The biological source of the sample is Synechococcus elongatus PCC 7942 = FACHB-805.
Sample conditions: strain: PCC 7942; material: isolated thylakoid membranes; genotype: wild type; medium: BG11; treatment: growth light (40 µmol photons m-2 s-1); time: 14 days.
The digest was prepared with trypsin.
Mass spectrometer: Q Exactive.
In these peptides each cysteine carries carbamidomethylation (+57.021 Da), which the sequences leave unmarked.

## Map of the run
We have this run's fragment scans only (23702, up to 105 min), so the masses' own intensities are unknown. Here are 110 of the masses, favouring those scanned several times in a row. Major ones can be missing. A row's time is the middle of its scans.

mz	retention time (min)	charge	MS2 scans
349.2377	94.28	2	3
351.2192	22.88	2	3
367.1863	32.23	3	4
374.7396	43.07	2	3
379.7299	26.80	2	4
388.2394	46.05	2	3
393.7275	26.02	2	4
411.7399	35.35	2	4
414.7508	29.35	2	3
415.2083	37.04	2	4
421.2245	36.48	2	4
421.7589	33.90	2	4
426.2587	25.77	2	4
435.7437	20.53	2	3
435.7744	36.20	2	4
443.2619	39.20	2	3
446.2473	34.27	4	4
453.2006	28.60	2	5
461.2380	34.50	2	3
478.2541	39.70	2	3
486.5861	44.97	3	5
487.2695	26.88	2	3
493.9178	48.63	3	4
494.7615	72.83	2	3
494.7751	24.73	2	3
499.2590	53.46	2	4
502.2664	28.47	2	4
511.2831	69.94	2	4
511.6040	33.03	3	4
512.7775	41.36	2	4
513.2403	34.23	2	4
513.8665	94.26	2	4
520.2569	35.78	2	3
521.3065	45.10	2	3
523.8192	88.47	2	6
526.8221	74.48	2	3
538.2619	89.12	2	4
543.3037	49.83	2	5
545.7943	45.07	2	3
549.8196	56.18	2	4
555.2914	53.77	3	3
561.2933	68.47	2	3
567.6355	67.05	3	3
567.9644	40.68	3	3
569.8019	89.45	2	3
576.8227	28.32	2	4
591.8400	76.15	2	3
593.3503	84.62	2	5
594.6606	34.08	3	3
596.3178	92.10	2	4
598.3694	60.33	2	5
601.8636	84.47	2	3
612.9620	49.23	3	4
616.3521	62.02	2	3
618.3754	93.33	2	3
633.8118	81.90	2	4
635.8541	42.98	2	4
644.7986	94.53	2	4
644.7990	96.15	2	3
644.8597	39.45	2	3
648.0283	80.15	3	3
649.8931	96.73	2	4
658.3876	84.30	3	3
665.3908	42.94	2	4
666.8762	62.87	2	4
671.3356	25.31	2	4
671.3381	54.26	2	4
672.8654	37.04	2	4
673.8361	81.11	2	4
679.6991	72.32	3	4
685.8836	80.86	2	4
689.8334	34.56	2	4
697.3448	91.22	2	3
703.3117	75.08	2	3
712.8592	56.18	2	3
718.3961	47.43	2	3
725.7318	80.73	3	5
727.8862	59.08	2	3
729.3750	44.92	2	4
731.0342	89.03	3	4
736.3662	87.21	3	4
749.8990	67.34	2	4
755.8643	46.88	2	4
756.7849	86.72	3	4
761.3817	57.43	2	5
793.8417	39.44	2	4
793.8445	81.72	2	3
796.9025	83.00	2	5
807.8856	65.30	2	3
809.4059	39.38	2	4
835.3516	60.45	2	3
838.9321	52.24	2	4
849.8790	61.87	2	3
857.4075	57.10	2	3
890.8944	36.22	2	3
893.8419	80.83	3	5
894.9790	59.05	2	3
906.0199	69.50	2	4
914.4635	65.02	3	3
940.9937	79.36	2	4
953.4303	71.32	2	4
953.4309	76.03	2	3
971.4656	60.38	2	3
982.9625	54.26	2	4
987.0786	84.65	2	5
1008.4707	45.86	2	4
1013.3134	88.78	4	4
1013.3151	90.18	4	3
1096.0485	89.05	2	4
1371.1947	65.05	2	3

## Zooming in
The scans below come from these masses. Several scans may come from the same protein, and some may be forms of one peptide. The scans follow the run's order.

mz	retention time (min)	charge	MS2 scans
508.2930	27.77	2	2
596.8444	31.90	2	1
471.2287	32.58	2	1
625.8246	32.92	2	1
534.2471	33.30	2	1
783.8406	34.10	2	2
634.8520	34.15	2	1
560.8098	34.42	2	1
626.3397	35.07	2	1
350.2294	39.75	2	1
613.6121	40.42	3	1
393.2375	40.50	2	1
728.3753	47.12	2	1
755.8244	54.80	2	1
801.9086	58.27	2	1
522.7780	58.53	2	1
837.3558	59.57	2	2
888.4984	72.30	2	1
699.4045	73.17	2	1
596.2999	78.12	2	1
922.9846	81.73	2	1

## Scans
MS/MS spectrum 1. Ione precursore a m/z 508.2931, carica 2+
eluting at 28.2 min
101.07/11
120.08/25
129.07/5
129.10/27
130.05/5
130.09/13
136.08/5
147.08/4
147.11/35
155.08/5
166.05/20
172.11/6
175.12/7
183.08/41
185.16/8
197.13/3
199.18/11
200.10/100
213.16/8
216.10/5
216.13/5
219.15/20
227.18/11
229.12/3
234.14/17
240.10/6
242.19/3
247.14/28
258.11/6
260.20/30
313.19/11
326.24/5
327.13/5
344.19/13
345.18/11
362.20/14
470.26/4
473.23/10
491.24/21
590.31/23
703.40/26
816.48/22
Interpretation: AQILVEQSK, firm
Peak identities: 101.07 immonium Q, 129.10 y1-18, 130.09 y1-17, 147.11 y1, 172.11 a2, 183.08 b2-17, 185.16 internal LV-28, 199.18 internal IL-28, 200.10 b2, 213.16 internal LV, 216.10 internal QS, 216.13 y2-18, 227.18 internal IL, 229.12 internal VE, 234.14 y2, 240.10 internal EQ-18, 258.11 internal EQ, 313.19 b3, 326.24 internal ILV, 344.19 y3-18, 345.18 y3-17, 362.20 y3, 470.26 internal LVEQ, 473.23 y4-18, 491.24 y4, 590.31 y5, 703.40 y6, 816.48 y7

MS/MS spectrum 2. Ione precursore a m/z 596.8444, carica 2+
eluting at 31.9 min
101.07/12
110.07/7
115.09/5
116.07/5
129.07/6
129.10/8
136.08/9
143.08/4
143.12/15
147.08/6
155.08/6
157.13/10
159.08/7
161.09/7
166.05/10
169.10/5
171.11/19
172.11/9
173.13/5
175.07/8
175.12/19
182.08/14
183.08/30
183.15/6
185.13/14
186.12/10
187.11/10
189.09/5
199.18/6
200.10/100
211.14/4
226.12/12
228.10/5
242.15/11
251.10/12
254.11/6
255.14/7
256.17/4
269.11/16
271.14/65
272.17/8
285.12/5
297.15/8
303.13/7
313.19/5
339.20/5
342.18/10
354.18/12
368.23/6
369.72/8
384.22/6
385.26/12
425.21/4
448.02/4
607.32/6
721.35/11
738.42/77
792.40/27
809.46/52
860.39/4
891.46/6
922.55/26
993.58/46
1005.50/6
Interpretation: AQAIAPQQPLR, firm
Peak identities: 101.07 immonium Q, 157.13 internal AI-28, 169.10 internal AP, 172.11 a2, 175.12 y1, 183.08 b2-17, 183.15 internal PL-28, 185.13 internal AI, 200.10 b2, 211.14 internal PL, 226.12 internal PQ, 254.11 b3-17, 256.17 internal AIA, 271.14 b3, 297.15 internal APQ, 313.19 internal QAI, 339.20 internal QPL, 354.18 internal PQQ, 368.23 y3-17, 369.72 y6^2, 384.22 b4, 385.26 y3, 425.21 internal APQQ, 738.42 y6, 809.46 y7, 922.55 y8, 993.58 y9

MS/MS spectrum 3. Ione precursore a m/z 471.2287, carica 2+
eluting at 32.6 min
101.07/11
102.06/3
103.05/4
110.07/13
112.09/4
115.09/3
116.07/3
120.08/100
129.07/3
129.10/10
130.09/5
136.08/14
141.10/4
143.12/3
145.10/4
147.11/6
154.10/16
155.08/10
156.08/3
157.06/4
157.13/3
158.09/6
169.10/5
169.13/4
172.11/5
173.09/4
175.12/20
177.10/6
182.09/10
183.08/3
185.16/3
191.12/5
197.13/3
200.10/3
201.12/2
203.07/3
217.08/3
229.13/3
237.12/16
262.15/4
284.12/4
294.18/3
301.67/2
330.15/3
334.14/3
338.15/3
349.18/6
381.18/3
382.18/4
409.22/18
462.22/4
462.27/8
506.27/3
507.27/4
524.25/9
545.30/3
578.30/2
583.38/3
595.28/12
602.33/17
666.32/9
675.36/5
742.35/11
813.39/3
Interpretation: QAFADYAR, firm
Peak identities: 101.07 a1, 112.09 immonium R-17, 120.08 immonium F, 136.08 immonium Y, 158.09 y1-17, 172.11 a2, 175.12 y1, 182.09 b2-18, 183.08 b2-17, 200.10 b2, 229.13 y2-17, 330.15 b3-17, 334.14 internal FAD, 409.22 y3, 462.22 p-18^2, 524.25 y4, 595.28 y5, 742.35 y6, 813.39 y7

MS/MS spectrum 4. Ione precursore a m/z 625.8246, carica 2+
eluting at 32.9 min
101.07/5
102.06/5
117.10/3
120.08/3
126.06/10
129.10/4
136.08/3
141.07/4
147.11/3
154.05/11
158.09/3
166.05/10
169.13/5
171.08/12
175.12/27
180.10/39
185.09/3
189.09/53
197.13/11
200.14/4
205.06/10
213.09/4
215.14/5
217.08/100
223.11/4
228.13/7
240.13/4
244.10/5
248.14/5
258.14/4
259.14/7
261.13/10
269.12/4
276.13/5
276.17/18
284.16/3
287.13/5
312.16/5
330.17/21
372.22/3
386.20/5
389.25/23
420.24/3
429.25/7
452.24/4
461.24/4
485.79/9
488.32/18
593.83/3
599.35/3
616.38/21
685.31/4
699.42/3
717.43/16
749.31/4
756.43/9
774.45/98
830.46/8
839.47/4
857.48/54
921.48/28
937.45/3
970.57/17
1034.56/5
Interpretation: SEIM(ox)GTQVITR, firm
Peak identities: 101.07 immonium Q, 102.06 immonium E, 158.09 y1-17, 175.12 y1, 189.09 a2, 197.13 internal IT-18, 200.14 internal QV-28, 205.06 internal M(ox)G, 215.14 internal IT, 217.08 b2, 228.13 internal QV, 259.14 y2-17, 261.13 internal IM(ox), 269.12 internal GTQ-18, 276.17 y2, 287.13 internal GTQ, 312.16 b3-18, 330.17 b3, 372.22 y3-17, 386.20 internal GTQV, 389.25 y3, 429.25 y8-64^2, 452.24 y8-18^2, 461.24 y8^2, 488.32 y4, 593.83 p-64^2, 599.35 y5-17, 616.38 y5, 699.42 y6-18, 717.43 y6, 756.43 y7-18, 774.45 y7, 857.48 y8-64, 921.48 y8, 970.57 y9-64, 1034.56 y9

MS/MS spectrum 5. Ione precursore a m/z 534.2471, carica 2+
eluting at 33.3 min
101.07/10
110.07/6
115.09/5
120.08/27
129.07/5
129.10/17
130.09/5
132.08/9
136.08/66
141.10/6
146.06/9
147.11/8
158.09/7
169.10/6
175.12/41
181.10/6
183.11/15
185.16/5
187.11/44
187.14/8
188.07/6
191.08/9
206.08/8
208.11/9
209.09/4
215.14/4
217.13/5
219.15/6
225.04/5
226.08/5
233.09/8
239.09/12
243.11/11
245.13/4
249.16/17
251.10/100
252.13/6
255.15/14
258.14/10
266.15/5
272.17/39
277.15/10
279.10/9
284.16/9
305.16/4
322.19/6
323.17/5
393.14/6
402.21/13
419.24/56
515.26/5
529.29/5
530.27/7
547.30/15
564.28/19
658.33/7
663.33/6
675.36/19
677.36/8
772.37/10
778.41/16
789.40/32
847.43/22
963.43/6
Interpretation: DYNQQPFR, firm
Peak identities: 101.07 immonium Q, 120.08 immonium F, 136.08 immonium Y, 158.09 y1-17, 175.12 y1, 217.13 internal PF-28, 243.11 internal NQ, 245.13 internal PF, 251.10 a2, 279.10 b2, 305.16 y2-17, 322.19 y2, 393.14 b3, 402.21 y3-17, 419.24 y3, 529.29 y4-18, 530.27 y4-17, 547.30 y4, 658.33 y5-17, 675.36 y5, 772.37 y6-17, 789.40 y6

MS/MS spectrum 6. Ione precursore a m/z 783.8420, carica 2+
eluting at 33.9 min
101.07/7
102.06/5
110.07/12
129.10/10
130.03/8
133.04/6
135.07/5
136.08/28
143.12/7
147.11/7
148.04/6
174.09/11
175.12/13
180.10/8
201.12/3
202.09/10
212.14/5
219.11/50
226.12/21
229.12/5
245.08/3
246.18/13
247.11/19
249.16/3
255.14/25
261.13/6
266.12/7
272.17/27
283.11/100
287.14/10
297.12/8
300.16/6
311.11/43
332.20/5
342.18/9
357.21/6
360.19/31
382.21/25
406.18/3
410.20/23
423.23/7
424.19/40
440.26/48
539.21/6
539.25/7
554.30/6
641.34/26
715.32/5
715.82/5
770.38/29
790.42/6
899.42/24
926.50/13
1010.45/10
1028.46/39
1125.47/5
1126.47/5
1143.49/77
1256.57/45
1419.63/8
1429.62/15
Interpretation: M(ox)YLDEEESNPAPR, firm
Peak identities: 102.06 immonium E, 136.08 immonium Y, 175.12 y1, 201.12 internal LD-28, 229.12 internal LD, 245.08 internal DE, 247.11 b2-64, 255.14 y2-17, 272.17 y2, 283.11 a2, 311.11 b2, 360.19 b3-64, 406.18 b3-18, 423.23 y4-17, 424.19 b3, 440.26 y4, 539.21 b4, 554.30 y5, 641.34 y6, 770.38 y7, 899.42 y8, 1010.45 y9-18, 1028.46 y9, 1125.47 y10-18, 1126.47 y10-17, 1143.49 y10, 1256.57 y11, 1419.63 y12

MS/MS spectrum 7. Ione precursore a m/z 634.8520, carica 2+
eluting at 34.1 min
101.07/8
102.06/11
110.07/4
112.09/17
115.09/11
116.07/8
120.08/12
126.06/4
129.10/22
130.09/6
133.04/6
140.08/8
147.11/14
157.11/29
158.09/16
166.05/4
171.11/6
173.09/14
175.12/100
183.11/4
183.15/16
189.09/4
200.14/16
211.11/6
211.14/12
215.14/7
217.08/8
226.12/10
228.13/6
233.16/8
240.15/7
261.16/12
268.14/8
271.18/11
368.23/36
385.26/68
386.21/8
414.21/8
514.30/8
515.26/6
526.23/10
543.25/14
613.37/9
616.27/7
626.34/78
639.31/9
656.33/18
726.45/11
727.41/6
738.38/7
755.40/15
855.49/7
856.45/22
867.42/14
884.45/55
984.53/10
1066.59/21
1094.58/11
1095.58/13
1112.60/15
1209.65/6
Interpretation: RQEELVEPLR, firm
Peak identities: 101.07 immonium Q, 102.06 immonium E, 112.09 immonium R-17, 157.11 y1-18, 158.09 y1-17, 175.12 y1, 183.15 internal PL-28, 211.14 internal PL, 268.14 b2-17, 271.18 y2-17, 368.23 y3-17, 385.26 y3, 386.21 a3, 414.21 b3, 514.30 y4, 515.26 a4, 526.23 b4-17, 543.25 b4, 613.37 y5, 626.34 p-17^2, 639.31 b5-17, 656.33 b5, 726.45 y6, 727.41 a6, 738.38 b6-17, 755.40 b6, 855.49 y7, 856.45 a7, 867.42 b7-17, 884.45 b7, 984.53 y8, 1066.59 a9, 1094.58 b9, 1095.58 y9-17, 1112.60 y9

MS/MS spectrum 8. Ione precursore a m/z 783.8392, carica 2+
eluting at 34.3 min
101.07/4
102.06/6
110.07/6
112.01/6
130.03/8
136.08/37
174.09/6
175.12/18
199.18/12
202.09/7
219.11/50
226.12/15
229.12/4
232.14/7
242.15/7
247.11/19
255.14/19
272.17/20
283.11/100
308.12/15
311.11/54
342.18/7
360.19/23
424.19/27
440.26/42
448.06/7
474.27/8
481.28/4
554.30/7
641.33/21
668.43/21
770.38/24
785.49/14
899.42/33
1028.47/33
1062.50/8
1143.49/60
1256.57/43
Same precursor as scan 6 and at about the same time. Recurring here: scan 6's y4, y5, y6, y7, y8, y9, y10 and y11.
Interpretation: M(ox)YLDEEESNPAPR, firm
Peak identities: 102.06 immonium E, 136.08 immonium Y, 175.12 y1, 229.12 internal LD, 247.11 b2-64, 255.14 y2-17, 272.17 y2, 283.11 a2, 311.11 b2, 360.19 b3-64, 424.19 b3, 440.26 y4, 554.30 y5, 641.33 y6, 770.38 y7, 899.42 y8, 1028.47 y9, 1143.49 y10, 1256.57 y11

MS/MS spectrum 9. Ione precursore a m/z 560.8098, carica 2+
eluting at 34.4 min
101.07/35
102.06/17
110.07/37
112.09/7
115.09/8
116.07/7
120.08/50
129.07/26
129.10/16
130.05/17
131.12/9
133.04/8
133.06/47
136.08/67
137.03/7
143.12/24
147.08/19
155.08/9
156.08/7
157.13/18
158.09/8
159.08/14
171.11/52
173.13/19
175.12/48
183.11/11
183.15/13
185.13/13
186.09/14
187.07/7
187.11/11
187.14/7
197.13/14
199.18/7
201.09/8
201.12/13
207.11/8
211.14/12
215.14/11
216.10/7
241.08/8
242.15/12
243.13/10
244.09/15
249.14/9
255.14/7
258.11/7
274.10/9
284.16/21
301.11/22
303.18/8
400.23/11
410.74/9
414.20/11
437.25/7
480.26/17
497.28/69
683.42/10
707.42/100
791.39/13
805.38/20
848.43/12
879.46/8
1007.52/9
Interpretation: LGAGDPLPPQR, firm
Peak identities: 101.07 immonium Q, 112.09 immonium R-17, 143.12 a2, 158.09 y1-17, 171.11 b2, 175.12 y1, 186.09 internal GAG, 242.15 b3, 244.09 internal AGD, 301.11 internal GAGD, 303.18 y2, 400.23 y3, 414.20 b5, 480.26 y4-17, 497.28 y4, 707.42 y6, 879.46 y8, 1007.52 y10

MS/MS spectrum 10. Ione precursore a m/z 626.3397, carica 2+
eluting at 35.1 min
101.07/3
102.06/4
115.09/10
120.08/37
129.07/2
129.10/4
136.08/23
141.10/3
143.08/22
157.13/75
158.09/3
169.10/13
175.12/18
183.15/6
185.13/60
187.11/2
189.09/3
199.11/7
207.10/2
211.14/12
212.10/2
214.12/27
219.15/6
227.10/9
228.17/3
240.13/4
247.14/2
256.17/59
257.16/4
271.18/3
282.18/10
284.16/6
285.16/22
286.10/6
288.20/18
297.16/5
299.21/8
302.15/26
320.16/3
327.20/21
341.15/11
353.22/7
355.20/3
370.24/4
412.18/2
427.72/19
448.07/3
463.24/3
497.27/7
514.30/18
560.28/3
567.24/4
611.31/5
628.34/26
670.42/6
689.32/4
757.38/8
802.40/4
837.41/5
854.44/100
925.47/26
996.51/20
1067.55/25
Interpretation: AIAAAPENPELR, firm
Peak identities: 102.06 immonium E, 115.09 internal AA-28, 141.10 internal AP-28, 143.08 internal AA, 157.13 a2, 158.09 y1-17, 169.10 internal AP, 175.12 y1, 185.13 b2, 199.11 internal PE-28, 212.10 internal NP, 214.12 internal AAA, 227.10 internal PE, 228.17 a3, 240.13 internal AAP, 256.17 b3, 271.18 y2-17, 288.20 y2, 299.21 a4, 327.20 b4, 341.15 internal PEN, 412.18 internal APEN, 427.72 y7^2, 463.24 y8^2, 497.27 y4-17, 514.30 y4, 567.24 internal PENPE, 611.31 y5-17, 628.34 y5, 757.38 y6, 837.41 y7-17, 854.44 y7, 925.47 y8, 996.51 y9, 1067.55 y10

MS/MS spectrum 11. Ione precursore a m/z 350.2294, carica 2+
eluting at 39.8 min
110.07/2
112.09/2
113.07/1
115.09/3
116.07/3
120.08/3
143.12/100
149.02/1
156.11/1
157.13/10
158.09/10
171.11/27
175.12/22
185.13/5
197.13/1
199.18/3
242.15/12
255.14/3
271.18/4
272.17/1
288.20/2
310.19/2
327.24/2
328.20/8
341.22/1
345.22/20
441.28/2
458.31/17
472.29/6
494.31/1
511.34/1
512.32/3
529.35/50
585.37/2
Interpretation: GIALGLR, firm
Peak identities: 112.09 immonium R-17, 143.12 a2, 157.13 internal IA-28, 158.09 y1-17, 171.11 b2, 175.12 y1, 185.13 internal IA, 242.15 b3, 271.18 y2-17, 288.20 y2, 328.20 y3-17, 341.22 p-18^2, 345.22 y3, 441.28 y4-17, 458.31 y4, 512.32 y5-17, 529.35 y5

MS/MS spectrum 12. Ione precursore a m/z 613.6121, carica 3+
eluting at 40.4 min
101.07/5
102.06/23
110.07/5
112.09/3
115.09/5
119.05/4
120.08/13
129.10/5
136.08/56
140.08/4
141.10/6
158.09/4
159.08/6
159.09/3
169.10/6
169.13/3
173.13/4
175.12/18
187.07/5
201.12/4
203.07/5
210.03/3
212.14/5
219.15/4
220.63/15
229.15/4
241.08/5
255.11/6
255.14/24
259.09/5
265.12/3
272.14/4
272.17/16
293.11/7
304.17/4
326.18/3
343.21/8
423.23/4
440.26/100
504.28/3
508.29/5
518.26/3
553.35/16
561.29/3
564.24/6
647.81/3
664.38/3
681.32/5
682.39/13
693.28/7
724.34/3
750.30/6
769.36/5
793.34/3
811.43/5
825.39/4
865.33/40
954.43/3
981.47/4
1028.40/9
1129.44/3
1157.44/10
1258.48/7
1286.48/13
Interpretation: DRYEEGDYEELPAPR, firm
Peak identities: 102.06 immonium E, 112.09 immonium R-17, 136.08 immonium Y, 141.10 internal PA-28, 158.09 y1-17, 159.08 internal EG-28, 169.10 internal PA, 175.12 y1, 187.07 internal EG, 220.63 y4^2, 241.08 internal EE-18, 255.11 b2-17, 255.14 y2-17, 259.09 internal EE, 265.12 internal YE-28, 272.14 b2, 272.17 y2, 293.11 internal YE, 326.18 y3-17, 343.21 y3, 423.23 y4-17, 440.26 y4, 553.35 y5, 564.24 b4, 664.38 y6-18, 682.39 y6, 693.28 b5, 750.30 b6, 811.43 y7, 865.33 b7, 1028.40 b8, 1129.44 a9, 1157.44 b9, 1258.48 a10, 1286.48 b10

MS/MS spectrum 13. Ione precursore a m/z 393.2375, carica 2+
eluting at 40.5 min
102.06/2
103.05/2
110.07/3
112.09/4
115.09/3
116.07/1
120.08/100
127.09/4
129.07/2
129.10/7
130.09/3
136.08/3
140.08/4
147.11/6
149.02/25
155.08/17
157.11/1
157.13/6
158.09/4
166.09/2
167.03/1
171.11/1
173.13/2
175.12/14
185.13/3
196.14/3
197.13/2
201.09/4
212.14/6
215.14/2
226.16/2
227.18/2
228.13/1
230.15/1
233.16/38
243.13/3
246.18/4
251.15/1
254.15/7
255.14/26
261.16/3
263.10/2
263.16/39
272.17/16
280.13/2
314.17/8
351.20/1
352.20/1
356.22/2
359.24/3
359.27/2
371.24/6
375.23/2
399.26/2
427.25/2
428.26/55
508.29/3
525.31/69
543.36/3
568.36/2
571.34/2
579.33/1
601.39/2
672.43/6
Interpretation: FLPGVPR, firm
Peak identities: 112.09 immonium R-17, 120.08 immonium F, 127.09 internal PG-28, 155.08 internal PG, 157.11 y1-18, 158.09 y1-17, 175.12 y1, 197.13 internal VP, 233.16 a2, 254.15 internal PGV, 255.14 y2-17, 261.16 b2, 263.16 y5^2, 272.17 y2, 351.20 internal PGVP, 371.24 y3, 428.26 y4, 508.29 y5-17, 525.31 y5

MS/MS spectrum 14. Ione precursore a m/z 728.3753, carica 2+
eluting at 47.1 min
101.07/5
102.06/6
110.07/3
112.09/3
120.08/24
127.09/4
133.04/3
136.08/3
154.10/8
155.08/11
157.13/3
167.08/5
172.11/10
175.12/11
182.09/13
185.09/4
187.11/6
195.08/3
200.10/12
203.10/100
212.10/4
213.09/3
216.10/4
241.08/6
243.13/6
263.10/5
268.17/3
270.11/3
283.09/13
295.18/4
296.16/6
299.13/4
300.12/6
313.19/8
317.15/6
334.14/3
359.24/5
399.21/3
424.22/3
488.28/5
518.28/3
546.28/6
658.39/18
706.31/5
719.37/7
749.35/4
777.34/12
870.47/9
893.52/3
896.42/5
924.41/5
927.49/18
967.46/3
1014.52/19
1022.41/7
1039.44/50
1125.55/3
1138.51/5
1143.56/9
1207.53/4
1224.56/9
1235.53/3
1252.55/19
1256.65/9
Interpretation: QALESGPDGLEALR, firm
Peak identities: 101.07 a1, 102.06 immonium E, 112.09 immonium R-17, 172.11 a2, 175.12 y1, 182.09 b2-18, 200.10 b2, 270.11 internal GPD, 295.18 b3-18, 296.16 b3-17, 313.19 b3, 359.24 y3, 424.22 b4-18, 488.28 y4, 658.39 y6, 719.37 p-18^2, 870.47 y8, 927.49 y9, 1014.52 y10, 1125.55 y11-18, 1143.56 y11, 1256.65 y12

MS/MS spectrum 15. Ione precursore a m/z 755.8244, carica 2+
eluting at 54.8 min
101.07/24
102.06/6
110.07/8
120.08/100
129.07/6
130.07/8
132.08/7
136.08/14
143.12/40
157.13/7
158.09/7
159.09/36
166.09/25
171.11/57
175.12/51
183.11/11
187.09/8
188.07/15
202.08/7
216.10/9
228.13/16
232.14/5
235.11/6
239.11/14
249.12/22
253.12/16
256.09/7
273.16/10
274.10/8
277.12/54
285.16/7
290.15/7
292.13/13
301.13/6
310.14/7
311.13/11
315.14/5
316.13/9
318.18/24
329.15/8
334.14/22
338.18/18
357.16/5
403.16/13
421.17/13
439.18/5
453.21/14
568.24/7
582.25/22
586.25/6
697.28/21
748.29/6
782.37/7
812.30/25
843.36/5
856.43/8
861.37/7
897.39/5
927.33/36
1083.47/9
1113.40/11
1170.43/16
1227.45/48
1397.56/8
Interpretation: LGLGGWDDDEYDR, firm
Peak identities: 102.06 immonium E, 136.08 immonium Y, 143.12 a2, 158.09 y1-17, 159.09 immonium W, 171.11 b2, 175.12 y1, 228.13 internal GLG, 285.16 internal GLGG, 290.15 y2, 301.13 internal GGW, 453.21 y3, 582.25 y4, 697.28 y5, 812.30 y6, 927.33 y7, 1113.40 y8, 1170.43 y9, 1227.45 y10, 1397.56 y12

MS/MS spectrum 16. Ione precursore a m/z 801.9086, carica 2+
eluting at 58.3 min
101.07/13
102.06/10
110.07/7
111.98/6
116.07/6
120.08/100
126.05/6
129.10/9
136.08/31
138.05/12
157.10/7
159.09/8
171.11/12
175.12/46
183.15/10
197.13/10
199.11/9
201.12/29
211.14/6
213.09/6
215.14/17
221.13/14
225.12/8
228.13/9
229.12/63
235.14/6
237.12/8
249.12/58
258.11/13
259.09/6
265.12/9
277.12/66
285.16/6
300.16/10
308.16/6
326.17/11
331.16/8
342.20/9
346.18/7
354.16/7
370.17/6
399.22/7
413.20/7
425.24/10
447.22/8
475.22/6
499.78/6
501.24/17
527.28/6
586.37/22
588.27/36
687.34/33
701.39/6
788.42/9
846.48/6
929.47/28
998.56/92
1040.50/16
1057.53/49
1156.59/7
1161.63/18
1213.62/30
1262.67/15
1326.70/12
Interpretation: FELGVQEIVSGGPDR, firm
Peak identities: 101.07 immonium Q, 102.06 immonium E, 120.08 immonium F, 129.10 internal GV-28, 157.10 internal GV, 171.11 internal LG, 175.12 y1, 213.09 internal PD, 228.13 internal VQ, 249.12 a2, 258.11 internal QE, 277.12 b2, 285.16 internal GVQ, 300.16 internal ELG, 342.20 internal EIV, 370.17 y3-17, 399.22 internal ELGV, 447.22 b4, 501.24 y5, 588.27 y6, 687.34 y7, 929.47 y9, 1040.50 y10-17, 1057.53 y10, 1156.59 y11, 1213.62 y12, 1326.70 y13

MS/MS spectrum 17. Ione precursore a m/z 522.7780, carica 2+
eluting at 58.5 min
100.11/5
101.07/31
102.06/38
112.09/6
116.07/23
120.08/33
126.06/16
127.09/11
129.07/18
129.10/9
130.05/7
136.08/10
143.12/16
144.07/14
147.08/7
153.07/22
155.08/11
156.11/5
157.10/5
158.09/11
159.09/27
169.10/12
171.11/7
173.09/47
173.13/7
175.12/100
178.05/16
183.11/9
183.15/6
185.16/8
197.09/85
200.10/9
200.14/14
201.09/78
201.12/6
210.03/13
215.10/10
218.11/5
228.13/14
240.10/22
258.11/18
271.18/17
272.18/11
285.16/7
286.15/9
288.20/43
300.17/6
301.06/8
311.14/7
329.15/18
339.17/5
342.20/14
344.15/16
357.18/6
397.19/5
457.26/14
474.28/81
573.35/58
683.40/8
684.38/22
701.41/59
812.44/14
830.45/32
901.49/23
Interpretation: (ac)-TAEQVWLR, firm
Peak identities: 101.07 immonium Q, 102.06 immonium E, 112.09 immonium R-17, 116.07 a1, 144.07 b1, 158.09 y1-17, 159.09 immonium W, 173.09 internal AE-28, 175.12 y1, 197.09 b2-18, 200.14 internal QV-28, 201.09 internal AE, 215.10 b2, 228.13 internal QV, 240.10 internal EQ-18, 258.11 internal EQ, 271.18 y2-17, 272.18 internal WL-28, 286.15 internal VW, 288.20 y2, 300.17 internal WL, 311.14 internal AEQ-18, 329.15 internal AEQ, 339.17 internal EQV-18, 344.15 b3, 357.18 internal EQV, 457.26 y3-17, 474.28 y3, 573.35 y4, 684.38 y5-17, 701.41 y5, 812.44 y6-18, 830.45 y6, 901.49 y7

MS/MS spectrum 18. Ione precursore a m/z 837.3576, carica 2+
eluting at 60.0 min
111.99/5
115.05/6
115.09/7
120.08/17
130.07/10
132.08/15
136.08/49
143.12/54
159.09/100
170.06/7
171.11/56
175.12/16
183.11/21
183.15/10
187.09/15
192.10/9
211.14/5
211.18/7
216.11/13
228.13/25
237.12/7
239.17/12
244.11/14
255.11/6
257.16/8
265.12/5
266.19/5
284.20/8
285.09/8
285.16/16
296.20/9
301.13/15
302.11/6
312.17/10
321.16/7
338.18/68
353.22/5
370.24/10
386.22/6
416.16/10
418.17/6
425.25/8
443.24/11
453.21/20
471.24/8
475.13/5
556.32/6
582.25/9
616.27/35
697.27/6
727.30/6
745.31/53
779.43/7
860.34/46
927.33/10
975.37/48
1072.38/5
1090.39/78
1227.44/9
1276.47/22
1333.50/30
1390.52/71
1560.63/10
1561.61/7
Compared with scan 15, the neutral mass is about 163.07 Da heavier. Shared peaks include that scan's b2. Shifted by that mass: scan 15's y1 to 338.18 (y2 here), y2 to 453.21 (y3 here), y3 to 616.27 (y4 here), y4 to 745.31 (y5 here), y5 to 860.34 (y6 here).
Interpretation: LGLGGWDDDEYDRY, firm
Peak identities: 115.05 internal GG, 136.08 immonium Y, 143.12 a2, 159.09 immonium W, 171.11 b2, 216.11 internal GW-28, 228.13 internal GLG, 244.11 internal GW, 266.19 b3-18, 284.20 b3, 285.16 internal GLGG, 301.13 internal GGW, 302.11 internal WD, 321.16 y2-17, 338.18 y2, 416.16 internal GGWD, 453.21 y3, 475.13 internal DDDE, 616.27 y4, 727.30 y5-18, 745.31 y5, 860.34 y6, 975.37 y7, 1072.38 y8-18, 1090.39 y8, 1276.47 y9, 1333.50 y10, 1390.52 y11, 1560.63 y13

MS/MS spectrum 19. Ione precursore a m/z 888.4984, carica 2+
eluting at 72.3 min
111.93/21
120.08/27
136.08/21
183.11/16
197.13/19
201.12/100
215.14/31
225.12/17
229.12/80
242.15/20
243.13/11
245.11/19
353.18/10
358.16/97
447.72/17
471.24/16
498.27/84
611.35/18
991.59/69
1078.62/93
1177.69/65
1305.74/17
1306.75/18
Interpretation: DLELQVSPAVLIPRPE, firm
Peak identities: 201.12 a2, 215.14 internal LE-28, 225.12 internal LE-18, 229.12 b2, 242.15 internal LQ, 243.13 internal LE, 245.11 y2, 358.16 b3, 471.24 b4, 498.27 y4, 611.35 y5, 991.59 y9, 1078.62 y10, 1177.69 y11, 1305.74 y12, 1306.75 y12 M+1

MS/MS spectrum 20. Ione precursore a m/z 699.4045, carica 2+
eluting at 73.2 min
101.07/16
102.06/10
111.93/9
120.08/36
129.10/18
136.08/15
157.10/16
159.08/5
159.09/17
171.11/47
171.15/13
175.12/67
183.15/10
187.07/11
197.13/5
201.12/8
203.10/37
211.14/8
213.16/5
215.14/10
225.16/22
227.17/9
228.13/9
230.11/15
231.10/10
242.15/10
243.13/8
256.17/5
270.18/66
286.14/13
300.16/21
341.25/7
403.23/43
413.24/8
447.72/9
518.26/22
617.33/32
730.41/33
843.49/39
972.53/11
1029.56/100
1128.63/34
Interpretation: LGVVGELLVDIDR, firm
Peak identities: 102.06 immonium E, 129.10 internal GV-28, 157.10 internal GV, 159.08 internal GE-28, 171.11 b2, 175.12 y1, 187.07 internal GE, 213.16 internal LV, 215.14 internal EL-28, 227.17 internal LL, 243.13 internal EL, 256.17 internal GVV, 270.18 b3, 286.14 internal VGE, 300.16 internal GEL, 403.23 y3, 413.24 internal GELL, 518.26 y4, 617.33 y5, 730.41 y6, 843.49 y7, 972.53 y8, 1029.56 y9, 1128.63 y10

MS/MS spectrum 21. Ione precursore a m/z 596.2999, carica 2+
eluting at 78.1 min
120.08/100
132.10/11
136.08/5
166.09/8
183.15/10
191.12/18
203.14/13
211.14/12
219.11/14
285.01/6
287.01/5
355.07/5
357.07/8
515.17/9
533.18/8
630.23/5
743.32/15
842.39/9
Interpretation: QDSSDPLVFAL, firm
Peak identities: 120.08 immonium F, 132.10 y1, 183.15 internal PL-28, 191.12 internal FA-28, 203.14 y2, 211.14 internal PL, 219.11 internal FA, 515.17 b5-18, 533.18 b5, 630.23 b6, 743.32 b7, 842.39 b8

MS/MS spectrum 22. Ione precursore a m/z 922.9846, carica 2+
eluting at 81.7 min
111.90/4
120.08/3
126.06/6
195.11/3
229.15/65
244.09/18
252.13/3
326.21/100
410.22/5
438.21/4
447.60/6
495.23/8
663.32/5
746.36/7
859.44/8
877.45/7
Interpretation: DQVTQAPGPWGPATLPPL, tentative
Peak identities: 195.11 internal PP, 229.15 y2, 244.09 b2, 252.13 internal PGP, 326.21 y3, 438.21 internal PGPW, 495.23 internal PGPWG

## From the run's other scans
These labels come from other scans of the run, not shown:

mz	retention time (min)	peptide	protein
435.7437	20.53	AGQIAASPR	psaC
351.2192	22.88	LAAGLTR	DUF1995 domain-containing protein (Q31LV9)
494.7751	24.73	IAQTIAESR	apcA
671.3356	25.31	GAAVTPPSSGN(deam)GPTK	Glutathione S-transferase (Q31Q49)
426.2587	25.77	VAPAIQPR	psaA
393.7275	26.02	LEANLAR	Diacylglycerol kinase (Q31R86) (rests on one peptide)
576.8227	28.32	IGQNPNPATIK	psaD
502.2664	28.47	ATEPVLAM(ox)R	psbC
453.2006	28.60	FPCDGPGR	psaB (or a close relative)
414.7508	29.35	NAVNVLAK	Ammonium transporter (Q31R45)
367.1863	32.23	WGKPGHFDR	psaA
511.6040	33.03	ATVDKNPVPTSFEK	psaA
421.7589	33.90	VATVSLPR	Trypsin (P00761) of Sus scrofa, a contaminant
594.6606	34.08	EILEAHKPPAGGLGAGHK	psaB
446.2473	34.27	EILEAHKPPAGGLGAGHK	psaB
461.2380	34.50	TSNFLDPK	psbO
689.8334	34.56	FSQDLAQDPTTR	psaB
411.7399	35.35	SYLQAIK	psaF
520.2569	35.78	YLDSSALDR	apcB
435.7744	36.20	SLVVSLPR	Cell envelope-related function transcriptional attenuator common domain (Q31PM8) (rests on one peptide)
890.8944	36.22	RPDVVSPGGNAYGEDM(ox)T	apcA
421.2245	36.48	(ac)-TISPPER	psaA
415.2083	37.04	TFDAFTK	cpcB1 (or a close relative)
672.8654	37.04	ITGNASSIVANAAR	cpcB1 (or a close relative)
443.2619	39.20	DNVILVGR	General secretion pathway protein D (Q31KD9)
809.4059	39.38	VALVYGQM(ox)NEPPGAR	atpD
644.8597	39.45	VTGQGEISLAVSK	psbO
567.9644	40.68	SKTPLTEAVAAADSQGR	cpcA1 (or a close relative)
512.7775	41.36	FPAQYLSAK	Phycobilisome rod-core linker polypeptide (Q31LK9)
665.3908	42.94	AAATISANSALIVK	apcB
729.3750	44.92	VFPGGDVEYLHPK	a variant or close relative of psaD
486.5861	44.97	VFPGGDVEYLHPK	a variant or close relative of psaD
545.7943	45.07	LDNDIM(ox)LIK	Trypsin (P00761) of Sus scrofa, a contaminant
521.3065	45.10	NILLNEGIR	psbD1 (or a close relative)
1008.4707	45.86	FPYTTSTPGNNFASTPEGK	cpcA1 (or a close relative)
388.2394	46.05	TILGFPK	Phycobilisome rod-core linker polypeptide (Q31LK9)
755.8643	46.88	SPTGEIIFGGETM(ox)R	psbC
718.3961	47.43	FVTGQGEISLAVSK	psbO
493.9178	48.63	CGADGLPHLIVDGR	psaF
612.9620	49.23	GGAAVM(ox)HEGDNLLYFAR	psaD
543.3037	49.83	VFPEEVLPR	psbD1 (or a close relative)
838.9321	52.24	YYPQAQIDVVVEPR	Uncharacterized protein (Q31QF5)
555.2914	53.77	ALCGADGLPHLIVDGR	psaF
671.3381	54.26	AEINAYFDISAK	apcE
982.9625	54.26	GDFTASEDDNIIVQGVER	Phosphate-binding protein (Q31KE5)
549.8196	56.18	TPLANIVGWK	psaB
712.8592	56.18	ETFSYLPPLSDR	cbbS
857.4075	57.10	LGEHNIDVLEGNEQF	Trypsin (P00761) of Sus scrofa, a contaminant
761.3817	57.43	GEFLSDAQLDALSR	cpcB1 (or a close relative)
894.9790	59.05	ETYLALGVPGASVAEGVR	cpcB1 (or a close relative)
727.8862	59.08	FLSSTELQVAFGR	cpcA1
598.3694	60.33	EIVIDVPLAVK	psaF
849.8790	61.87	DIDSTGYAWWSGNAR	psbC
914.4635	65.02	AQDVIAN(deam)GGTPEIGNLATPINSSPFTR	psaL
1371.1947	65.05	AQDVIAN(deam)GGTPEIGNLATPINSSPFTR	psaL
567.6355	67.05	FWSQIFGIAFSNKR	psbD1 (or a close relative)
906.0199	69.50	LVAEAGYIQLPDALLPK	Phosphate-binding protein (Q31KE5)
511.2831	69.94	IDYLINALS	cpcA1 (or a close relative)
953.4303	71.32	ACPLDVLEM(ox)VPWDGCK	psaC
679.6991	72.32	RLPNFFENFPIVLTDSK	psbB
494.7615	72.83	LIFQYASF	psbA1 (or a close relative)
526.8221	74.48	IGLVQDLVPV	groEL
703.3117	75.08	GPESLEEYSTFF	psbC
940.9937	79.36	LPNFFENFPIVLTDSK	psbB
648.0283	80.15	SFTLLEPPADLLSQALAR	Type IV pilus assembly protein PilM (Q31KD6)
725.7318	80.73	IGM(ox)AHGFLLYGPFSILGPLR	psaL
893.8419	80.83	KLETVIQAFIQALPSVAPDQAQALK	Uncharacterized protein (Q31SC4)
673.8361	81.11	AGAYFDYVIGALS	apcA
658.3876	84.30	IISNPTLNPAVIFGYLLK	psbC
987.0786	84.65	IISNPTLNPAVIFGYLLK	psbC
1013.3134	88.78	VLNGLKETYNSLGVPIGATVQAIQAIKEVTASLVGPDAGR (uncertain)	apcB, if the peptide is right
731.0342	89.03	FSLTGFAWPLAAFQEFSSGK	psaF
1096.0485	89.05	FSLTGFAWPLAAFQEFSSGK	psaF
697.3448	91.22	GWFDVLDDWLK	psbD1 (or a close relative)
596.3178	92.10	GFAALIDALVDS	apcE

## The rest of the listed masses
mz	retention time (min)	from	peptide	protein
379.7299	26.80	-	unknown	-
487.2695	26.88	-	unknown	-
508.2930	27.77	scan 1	AQILVEQSK	TPR repeat (Q31QS6)
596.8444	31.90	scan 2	AQAIAPQQPLR	TPR repeat (Q31QS6)
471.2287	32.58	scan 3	QAFADYAR	TPR repeat (Q31QS6)
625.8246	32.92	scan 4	SEIM(ox)GTQVITR	PRC-barrel domain-containing protein (Q31LJ5)
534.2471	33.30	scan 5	DYNQQPFR	PRC-barrel domain-containing protein (Q31LJ5)
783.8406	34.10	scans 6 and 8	M(ox)YLDEEESNPAPR	PRC-barrel domain-containing protein (Q31LJ5)
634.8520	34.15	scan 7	RQEELVEPLR	PRC-barrel domain-containing protein (Q31LJ5)
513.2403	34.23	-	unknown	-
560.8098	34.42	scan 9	LGAGDPLPPQR	PRC-barrel domain-containing protein (Q31LJ5)
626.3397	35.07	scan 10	AIAAAPENPELR	TPR repeat (Q31QS6)
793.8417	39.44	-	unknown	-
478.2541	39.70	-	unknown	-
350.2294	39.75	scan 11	GIALGLR	TPR repeat (Q31QS6)
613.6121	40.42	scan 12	DRYEEGDYEELPAPR	PRC-barrel domain-containing protein (Q31LJ5)
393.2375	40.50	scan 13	FLPGVPR	PRC-barrel domain-containing protein (Q31LJ5)
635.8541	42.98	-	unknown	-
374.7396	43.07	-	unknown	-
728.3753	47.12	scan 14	QALESGPDGLEALR	prmC
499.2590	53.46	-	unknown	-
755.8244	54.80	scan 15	LGLGGWDDDEYDR	PRC-barrel domain-containing protein (Q31LJ5)
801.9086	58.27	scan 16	FELGVQEIVSGGPDR	PRC-barrel domain-containing protein (Q31LJ5)
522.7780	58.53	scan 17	(ac)-TAEQVWLR	PRC-barrel domain-containing protein (Q31LJ5)
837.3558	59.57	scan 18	LGLGGWDDDEYDRY	PRC-barrel domain-containing protein (Q31LJ5)
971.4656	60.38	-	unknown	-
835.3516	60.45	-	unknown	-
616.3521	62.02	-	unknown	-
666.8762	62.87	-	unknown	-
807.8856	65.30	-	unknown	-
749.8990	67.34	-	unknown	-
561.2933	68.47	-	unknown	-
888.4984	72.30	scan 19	DLELQVSPAVLIPRPE	prmC
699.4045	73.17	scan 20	LGVVGELLVDIDR	PRC-barrel domain-containing protein (Q31LJ5)
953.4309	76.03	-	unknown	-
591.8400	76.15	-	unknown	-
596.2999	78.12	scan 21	QDSSDPLVFAL	TPR repeat (Q31QS6)
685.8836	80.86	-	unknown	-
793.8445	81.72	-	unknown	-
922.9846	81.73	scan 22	DQVTQAPGPWGPATLPPL (uncertain)	TPR repeat (Q31QS6), if the peptide is right
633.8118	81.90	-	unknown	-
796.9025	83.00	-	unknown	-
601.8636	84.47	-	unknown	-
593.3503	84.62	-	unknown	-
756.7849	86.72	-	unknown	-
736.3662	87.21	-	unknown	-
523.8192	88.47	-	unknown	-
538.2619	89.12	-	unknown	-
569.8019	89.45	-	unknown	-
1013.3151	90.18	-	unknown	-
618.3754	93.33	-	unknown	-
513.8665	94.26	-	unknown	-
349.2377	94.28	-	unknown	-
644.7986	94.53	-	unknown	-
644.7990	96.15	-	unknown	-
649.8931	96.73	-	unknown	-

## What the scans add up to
- Scans 1, 2, 3, 10, 11 and 21: 6 peptides of TPR repeat (Synpcc7942_0561, Q31QS6). These scans cover residues 71-81, 93-100, 106-116, 214-220, 235-246 and 250-258 of its 331 residues. Scan 22 may belong here too.
- Scans 4, 5, 6, 7, 8, 9, 12, 13, 15, 16, 17, 18 and 20: 12 peptides of PRC-barrel domain-containing protein (Synpcc7942_2044, Q31LJ5). These scans cover residues 2-20, 26-38, 54-60, 143-157, 179-192, 203-221, 228-237, 246-258 and 267-281 of its 337 residues.
- Scans 14 and 19: 2 peptides of Release factor glutamine methyltransferase (prmC, Q31M26). These scans cover residues 86-101 and 220-233 of its 293 residues.